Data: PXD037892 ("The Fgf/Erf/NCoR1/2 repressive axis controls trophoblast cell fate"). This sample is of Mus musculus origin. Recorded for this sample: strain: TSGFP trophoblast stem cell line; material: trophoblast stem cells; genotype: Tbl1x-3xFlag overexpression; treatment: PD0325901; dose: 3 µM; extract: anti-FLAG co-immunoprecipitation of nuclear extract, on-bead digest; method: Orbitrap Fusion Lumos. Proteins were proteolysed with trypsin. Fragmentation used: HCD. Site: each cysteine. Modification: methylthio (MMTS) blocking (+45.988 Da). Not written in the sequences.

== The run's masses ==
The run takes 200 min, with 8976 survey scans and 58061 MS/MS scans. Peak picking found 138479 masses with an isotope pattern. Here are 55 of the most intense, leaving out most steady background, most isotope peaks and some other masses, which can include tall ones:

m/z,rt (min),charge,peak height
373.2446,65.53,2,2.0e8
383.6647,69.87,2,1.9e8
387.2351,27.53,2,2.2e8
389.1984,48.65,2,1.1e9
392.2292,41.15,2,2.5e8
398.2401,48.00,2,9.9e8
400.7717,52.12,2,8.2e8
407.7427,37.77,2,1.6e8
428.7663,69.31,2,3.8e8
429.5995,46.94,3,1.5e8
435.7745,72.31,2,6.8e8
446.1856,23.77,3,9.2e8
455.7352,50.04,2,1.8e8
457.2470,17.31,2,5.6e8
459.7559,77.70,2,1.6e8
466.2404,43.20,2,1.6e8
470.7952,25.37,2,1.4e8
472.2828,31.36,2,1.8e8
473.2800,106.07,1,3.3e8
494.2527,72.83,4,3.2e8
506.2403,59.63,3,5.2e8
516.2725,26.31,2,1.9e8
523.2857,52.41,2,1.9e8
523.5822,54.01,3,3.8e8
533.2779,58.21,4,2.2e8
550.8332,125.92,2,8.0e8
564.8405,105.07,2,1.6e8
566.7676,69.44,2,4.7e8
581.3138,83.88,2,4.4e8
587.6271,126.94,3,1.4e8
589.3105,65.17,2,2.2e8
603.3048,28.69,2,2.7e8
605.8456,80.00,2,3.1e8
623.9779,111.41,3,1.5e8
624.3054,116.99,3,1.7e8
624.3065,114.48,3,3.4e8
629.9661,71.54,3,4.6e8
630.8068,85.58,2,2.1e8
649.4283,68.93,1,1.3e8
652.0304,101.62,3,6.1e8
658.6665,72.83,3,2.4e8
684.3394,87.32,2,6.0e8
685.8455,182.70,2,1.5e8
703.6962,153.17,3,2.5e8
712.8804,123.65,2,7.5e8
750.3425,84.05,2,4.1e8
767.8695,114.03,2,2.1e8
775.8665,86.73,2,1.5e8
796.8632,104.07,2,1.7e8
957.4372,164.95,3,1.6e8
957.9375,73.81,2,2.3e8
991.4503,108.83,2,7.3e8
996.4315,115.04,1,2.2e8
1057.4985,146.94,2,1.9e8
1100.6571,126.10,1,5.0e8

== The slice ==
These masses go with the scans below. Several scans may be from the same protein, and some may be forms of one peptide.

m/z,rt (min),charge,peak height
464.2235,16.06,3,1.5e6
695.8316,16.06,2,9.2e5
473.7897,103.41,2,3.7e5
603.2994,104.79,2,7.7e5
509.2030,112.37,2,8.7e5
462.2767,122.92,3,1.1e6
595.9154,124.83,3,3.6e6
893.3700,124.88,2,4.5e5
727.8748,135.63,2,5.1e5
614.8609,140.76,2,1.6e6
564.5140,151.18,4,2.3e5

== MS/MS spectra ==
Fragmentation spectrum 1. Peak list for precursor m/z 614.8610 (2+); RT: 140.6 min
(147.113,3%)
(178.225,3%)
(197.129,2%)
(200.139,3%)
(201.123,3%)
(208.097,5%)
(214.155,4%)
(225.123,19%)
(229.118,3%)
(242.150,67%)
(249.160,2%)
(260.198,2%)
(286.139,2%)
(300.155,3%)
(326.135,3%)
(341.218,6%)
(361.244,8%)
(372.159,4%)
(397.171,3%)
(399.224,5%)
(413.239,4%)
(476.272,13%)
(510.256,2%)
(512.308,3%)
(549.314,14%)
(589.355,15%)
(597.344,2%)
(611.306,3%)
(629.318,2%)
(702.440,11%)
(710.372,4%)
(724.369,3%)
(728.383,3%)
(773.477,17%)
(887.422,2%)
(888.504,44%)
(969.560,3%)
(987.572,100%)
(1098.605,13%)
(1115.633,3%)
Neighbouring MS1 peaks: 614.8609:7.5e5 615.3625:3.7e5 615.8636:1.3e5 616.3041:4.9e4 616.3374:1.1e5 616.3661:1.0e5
Leading candidate: LQVDALIDTIK
Assignment confidence: high, 99%
Fragment annotation:
mz,ion
147.113,y1
260.198,y2
361.244,y3
476.272,y4
589.355,y5
702.440,y6
773.477,y7
888.504,y8
987.572,y9
1115.633,y10
242.150,b2
341.218,b3
969.560,y9-H2O
1098.605,y10-NH3
549.314,y10-H2O 2+
225.123,b2-NH3
510.256,b5-NH3
214.155,a2
201.123,int. ID-CO
229.118,int. ID
286.139,int. VDA
300.155,int. DAL
399.224,int. VDAL
413.239,int. DALI

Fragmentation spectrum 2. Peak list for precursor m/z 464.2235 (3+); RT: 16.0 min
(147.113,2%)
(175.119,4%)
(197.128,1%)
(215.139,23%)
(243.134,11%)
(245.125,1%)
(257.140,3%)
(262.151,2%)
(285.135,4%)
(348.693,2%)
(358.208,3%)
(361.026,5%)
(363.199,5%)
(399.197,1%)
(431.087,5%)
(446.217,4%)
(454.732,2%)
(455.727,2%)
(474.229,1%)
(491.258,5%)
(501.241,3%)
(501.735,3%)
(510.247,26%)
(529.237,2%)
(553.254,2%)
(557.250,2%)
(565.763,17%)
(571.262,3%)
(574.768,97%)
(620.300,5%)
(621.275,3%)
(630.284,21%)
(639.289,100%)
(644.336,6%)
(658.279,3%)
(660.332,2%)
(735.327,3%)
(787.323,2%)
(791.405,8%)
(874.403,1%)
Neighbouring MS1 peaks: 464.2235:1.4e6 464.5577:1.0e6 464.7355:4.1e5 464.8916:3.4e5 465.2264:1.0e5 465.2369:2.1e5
Leading candidate: LEEQRDEQTSR
Assignment confidence: high, 99%
Fragment annotation:
mz,ion
175.119,y1
262.151,y2
363.199,y3
491.258,y4
620.300,y5
735.327,y6
446.217,y7 2+
510.247,y8 2+
574.768,y9 2+
639.289,y10 2+
243.134,b2
245.125,y2-NH3
474.229,y4-NH3
874.403,y7-NH3
501.241,y8-H2O 2+
501.735,y8-NH3 2+
565.763,y9-H2O 2+
630.284,y10-H2O 2+
215.139,a2
529.237,int. EQRD

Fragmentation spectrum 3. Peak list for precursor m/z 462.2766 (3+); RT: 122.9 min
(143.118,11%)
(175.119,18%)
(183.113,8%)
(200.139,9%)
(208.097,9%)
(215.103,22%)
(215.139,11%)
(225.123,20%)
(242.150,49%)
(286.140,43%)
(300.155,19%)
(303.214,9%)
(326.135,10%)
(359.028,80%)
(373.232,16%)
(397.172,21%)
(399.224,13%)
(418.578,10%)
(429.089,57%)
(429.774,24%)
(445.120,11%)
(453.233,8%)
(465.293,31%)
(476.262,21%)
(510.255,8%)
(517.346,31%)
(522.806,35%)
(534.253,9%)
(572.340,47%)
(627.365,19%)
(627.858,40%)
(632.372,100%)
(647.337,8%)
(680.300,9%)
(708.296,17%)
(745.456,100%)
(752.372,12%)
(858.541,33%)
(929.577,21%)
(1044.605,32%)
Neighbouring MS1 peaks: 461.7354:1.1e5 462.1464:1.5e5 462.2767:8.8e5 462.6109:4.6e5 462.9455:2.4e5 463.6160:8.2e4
Relative to scan 1, this peptide measures about 156.10 Da heavier. The peaks in common include scan 1's b2. Moved by the same mass: scan 1's y1 to 303.214 (y2 here), y3 to 517.346 (y4 here), y4 to 632.372 (y5 here), y5 to 745.456 (y6 here), y6 to 858.541 (y7 here).
Leading candidate: LQVDALIDTIKR
Assignment confidence: high, 99%
Fragment annotation:
mz,ion
175.119,y1
303.214,y2
517.346,y4
632.372,y5
745.456,y6
373.232,y6 2+
858.541,y7
429.774,y7 2+
929.577,y8
465.293,y8 2+
1044.605,y9
522.806,y9 2+
572.340,y10 2+
242.150,b2
200.139,y3-NH3 2+
627.365,y11-H2O 2+
627.858,y11-NH3 2+
225.123,b2-NH3
510.255,b5-NH3
215.103,int. VD
215.139,int. TI
286.140,int. VDA
300.155,int. DAL
399.224,int. VDAL

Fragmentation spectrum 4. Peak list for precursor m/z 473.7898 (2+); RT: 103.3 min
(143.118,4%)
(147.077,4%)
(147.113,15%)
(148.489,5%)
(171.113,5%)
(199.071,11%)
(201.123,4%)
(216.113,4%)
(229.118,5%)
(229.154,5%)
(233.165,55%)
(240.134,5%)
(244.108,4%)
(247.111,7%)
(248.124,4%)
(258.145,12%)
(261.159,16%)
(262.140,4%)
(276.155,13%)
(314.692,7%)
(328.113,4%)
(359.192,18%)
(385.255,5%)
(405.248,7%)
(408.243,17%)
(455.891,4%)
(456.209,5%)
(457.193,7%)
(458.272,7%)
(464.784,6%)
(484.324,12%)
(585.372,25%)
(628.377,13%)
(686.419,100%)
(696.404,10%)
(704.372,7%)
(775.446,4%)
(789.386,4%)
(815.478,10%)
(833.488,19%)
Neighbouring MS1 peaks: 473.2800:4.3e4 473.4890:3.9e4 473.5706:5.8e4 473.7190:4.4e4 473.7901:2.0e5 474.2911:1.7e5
Leading candidate: LFTTVRPL
Assignment confidence: high, 99%
Fragment annotation:
mz,ion
229.154,y2
385.255,y3
484.324,y4
585.372,y5
686.419,y6
833.488,y7
261.159,b2
815.478,b7
408.243,b7 2+
233.165,a2
464.784,parent-H2O 2+
201.123,int. TV
458.272,int. TTVR

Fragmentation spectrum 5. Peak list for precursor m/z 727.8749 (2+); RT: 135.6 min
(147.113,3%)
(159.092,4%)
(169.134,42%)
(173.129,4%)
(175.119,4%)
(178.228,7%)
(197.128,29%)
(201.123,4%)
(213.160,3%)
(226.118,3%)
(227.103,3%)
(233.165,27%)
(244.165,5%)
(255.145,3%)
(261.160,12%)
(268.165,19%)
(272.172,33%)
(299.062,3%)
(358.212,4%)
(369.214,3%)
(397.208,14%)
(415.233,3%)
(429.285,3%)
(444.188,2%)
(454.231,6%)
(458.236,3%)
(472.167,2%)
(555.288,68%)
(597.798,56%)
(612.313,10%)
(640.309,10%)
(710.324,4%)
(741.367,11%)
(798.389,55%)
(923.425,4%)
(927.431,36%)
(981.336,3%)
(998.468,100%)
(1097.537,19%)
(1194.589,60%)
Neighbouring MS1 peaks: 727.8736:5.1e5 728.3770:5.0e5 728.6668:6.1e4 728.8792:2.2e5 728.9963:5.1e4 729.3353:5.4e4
Leading candidate: FLPVAEGWPGEPR
Assignment confidence: high, 99%
Fragment annotation:
mz,ion
175.119,y1
272.172,y2
458.236,y4
555.288,y5
741.367,y6
798.389,y7
927.431,y8
998.468,y9
1097.537,y10
1194.589,y11
597.798,y11 2+
261.160,b2
358.212,b3
255.145,y2-NH3
233.165,a2
169.134,int. PV-CO
197.128,int. PV
227.103,int. EP
268.165,int. PVA
397.208,int. PVAE
444.188,int. AEGW
454.231,int. PVAEG
640.309,int. PVAEGW
159.092,imm(W)

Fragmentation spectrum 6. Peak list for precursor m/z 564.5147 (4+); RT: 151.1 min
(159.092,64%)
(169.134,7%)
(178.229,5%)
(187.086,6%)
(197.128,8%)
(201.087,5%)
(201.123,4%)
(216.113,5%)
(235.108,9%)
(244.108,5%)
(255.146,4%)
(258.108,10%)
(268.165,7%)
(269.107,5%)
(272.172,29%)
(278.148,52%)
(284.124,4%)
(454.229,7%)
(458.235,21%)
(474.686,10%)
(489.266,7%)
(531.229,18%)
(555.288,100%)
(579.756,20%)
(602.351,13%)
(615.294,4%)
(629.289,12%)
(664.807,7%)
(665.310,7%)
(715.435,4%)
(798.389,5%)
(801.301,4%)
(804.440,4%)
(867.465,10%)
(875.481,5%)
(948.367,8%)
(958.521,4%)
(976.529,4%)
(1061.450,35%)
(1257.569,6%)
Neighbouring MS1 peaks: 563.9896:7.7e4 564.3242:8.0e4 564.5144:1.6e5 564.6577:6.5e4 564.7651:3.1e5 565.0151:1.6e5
Relative to scan 5, the neutral mass is about 800.29 Da heavier. The peaks in common include that scan's y2, y4, y5 and y7. Moved by the same mass: scan 5's b2 to 1061.450 (b8 here).
Leading candidate: MHFVHCFLPVAEGWPGEPR
Assignment confidence: high, 99%
Fragment annotation:
mz,ion
272.172,y2
458.235,y4
555.288,y5
278.148,y5 2+
798.389,y7
269.107,b2
801.301,b6
948.367,b7
474.686,b7 2+
1061.450,b8
531.229,b8 2+
579.756,b9 2+
1257.569,b10
629.289,b10 2+
664.807,b11 2+
255.146,y2-NH3
169.134,int. PV-CO
197.128,int. PV
201.087,int. AE
216.113,int. GW-CO
244.108,int. GW
258.108,int. AEG
268.165,int. PVA
284.124,int. PGE
454.229,int. PVAEG
159.092,imm(W)
665.310,b11 2+ isotope

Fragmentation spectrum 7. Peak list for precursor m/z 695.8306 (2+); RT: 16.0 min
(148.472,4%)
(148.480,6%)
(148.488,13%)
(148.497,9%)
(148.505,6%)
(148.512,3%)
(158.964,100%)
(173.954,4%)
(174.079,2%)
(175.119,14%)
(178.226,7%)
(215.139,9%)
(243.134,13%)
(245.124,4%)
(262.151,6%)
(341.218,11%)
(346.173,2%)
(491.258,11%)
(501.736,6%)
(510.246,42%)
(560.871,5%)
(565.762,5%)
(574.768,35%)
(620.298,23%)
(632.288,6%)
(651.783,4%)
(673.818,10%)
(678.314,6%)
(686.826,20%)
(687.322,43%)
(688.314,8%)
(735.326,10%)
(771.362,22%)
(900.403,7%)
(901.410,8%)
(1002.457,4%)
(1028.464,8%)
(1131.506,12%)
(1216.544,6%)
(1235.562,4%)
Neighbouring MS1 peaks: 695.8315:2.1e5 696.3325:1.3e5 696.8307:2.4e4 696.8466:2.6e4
The same neutral mass as scan 2, at another charge and at about the same time. The peaks in common include scan 2's b2, y1, y2, y4, y5, y6, y8 2+ and y9 2+.
Leading candidate: LEEQRDEQTSR
Assignment confidence: high, 99%
Fragment annotation:
mz,ion
175.119,y1
262.151,y2
491.258,y4
620.298,y5
735.326,y6
510.246,y8 2+
574.768,y9 2+
243.134,b2
771.362,b6
900.403,b7
1028.464,b8
1216.544,b10
245.124,y2-NH3
346.173,y3-NH3
1002.457,y8-NH3
501.736,y8-NH3 2+
1131.506,y9-NH3
565.762,y9-H2O 2+
215.139,a2
686.826,parent-H2O 2+
687.322,parent-NH3 2+
901.410,b7 isotope

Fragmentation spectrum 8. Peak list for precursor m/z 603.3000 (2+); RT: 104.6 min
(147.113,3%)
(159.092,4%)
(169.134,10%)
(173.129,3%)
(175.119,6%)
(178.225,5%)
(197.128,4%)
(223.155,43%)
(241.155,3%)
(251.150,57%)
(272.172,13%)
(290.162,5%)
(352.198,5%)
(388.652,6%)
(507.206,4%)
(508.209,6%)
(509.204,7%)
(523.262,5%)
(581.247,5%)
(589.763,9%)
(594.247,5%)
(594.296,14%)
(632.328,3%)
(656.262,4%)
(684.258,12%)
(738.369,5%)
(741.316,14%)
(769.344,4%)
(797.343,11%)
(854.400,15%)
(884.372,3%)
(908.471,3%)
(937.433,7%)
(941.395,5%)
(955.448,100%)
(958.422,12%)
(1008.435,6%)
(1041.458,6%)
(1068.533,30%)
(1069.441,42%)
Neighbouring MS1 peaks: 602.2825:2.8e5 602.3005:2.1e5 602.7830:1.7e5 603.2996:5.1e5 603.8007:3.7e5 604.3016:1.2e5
Leading candidate: HLTLFQAACR
Assignment confidence: high, 99%
Fragment annotation:
mz,ion
175.119,y1
594.247,y5
741.316,y6
854.400,y7
955.448,y8
1068.533,y9
251.150,b2
352.198,b3
937.433,y8-H2O
223.155,a2
594.296,parent-H2O 2+

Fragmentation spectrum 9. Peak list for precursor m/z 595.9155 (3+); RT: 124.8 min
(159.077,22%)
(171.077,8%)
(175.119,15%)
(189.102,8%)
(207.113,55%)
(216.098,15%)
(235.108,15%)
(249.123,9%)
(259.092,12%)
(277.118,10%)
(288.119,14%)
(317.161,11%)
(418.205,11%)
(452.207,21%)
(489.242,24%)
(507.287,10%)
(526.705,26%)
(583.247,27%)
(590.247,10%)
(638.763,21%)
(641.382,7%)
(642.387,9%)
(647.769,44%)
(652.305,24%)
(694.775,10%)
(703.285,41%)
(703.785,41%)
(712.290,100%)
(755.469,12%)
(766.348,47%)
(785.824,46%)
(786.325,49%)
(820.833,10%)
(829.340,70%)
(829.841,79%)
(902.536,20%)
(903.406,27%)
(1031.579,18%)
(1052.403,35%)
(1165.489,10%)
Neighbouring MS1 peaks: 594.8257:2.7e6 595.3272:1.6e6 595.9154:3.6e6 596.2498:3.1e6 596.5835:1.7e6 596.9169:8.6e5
Leading candidate: GASFEELCHNYAQDR
Assignment confidence: high, 99%
Fragment annotation:
mz,ion
175.119,y1
418.205,y3
489.242,y4
652.305,y5
766.348,y6
903.406,y7
452.207,y7 2+
1052.403,y8
526.705,y8 2+
1165.489,y9
583.247,y9 2+
647.769,y10 2+
712.290,y11 2+
785.824,y12 2+
829.340,y13 2+
216.098,b3
638.763,y10-H2O 2+
703.285,y11-H2O 2+
820.833,y13-NH3 2+
159.077,int. AS
207.113,int. SF-CO
235.108,int. SF
249.123,int. FE-CO
259.092,int. EE
277.118,int. FE
703.785,y11-H2O 2+ isotope
786.325,y12 2+ isotope
829.841,y13 2+ isotope

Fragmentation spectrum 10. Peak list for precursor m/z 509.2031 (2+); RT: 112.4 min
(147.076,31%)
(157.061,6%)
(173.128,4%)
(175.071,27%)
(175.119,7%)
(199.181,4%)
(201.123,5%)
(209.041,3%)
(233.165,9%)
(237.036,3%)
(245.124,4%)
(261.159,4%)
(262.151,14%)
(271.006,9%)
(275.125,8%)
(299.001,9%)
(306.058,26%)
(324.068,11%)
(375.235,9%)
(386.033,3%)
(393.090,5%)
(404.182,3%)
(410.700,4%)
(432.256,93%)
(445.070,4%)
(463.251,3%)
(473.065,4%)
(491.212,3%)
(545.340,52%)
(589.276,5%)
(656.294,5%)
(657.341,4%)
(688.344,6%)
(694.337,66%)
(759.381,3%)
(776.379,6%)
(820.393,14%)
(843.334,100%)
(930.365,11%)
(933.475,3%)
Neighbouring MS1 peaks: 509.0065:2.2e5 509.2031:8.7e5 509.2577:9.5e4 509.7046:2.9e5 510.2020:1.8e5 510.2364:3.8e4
Leading candidate: SSCCLGLSR
Assignment confidence: high, 99%
Fragment annotation:
mz,ion
175.119,y1
262.151,y2
375.235,y3
432.256,y4
545.340,y5
694.337,y6
843.334,y7
930.365,y8
175.071,b2
324.068,b3
473.065,b4
245.124,y2-NH3
157.061,b2-H2O
306.058,b3-H2O
147.076,a2
445.070,a4
173.128,int. LS-CO
201.123,int. LS
209.041,int. SC-CO
237.036,int. SC
271.006,int. CC-CO
299.001,int. CC
386.033,int. SCC
Looks chimeric with: HHFSFPSIFIYGHTASGK, 4+, precursor 509.01. Ions: b2 275.125, y5 463.251, b5 656.294, y8 820.393, y9 933.475

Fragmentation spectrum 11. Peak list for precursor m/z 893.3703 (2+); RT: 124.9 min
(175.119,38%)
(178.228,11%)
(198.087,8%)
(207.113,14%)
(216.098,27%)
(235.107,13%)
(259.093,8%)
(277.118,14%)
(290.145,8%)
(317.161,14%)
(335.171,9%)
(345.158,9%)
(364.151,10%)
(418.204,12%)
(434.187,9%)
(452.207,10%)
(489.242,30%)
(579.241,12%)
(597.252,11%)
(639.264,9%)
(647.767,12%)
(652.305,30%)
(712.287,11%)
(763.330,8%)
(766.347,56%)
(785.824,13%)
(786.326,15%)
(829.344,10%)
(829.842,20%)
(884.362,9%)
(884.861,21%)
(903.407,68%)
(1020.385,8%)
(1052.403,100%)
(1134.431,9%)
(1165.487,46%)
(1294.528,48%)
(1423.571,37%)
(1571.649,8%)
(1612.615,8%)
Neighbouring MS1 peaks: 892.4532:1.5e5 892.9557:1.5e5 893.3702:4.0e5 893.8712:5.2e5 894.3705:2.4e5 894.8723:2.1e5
The same neutral mass as scan 9, at another charge and at about the same time. The peaks in common include that scan's y7, y7 2+, y8, y9, y10 2+, y11 2+, y12 2+ and y13 2+.
Leading candidate: GASFEELCHNYAQDR
Assignment confidence: high, 99%
Fragment annotation:
mz,ion
175.119,y1
290.145,y2
418.204,y3
489.242,y4
652.305,y5
766.347,y6
903.407,y7
452.207,y7 2+
1052.403,y8
1165.487,y9
1294.528,y10
647.767,y10 2+
1423.571,y11
712.287,y11 2+
785.824,y12 2+
829.344,y13 2+
216.098,b3
1020.385,b9
1134.431,b10
198.087,b3-H2O
345.158,b4-H2O
884.362,parent-H2O 2+
884.861,parent-NH3 2+
207.113,int. SF-CO
235.107,int. SF
259.093,int. EE
277.118,int. FE
364.151,int. SFE
786.326,y12 2+ isotope
829.842,y13 2+ isotope

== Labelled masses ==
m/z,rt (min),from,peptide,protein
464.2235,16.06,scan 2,LEEQRDEQTSR,Myo18a
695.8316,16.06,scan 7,LEEQRDEQTSR,Myo18a
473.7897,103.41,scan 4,LFTTVRPL,Myo18a
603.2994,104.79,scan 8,HLTLFQAACR,Myo18a
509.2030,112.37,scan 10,SSCCLGLSR,Myo18a
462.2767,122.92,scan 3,LQVDALIDTIKR,Myo18a
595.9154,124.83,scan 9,GASFEELCHNYAQDR,Myo18a
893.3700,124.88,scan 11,GASFEELCHNYAQDR,Myo18a
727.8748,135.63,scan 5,FLPVAEGWPGEPR,Myo18a
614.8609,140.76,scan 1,LQVDALIDTIK,Myo18a
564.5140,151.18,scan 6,MHFVHCFLPVAEGWPGEPR,Myo18a

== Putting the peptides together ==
- Scans 1, 2, 3, 4, 5, 6, 7, 8, 9, 10 and 11: 9 peptides of Unconventional myosin-XVIIIa (Myo18a, Q9JMH9). These scans cover residues 802-816, 1023-1034, 1037-1055, 1157-1165, 1176-1196 and 1235-1242 of its 2050 residues.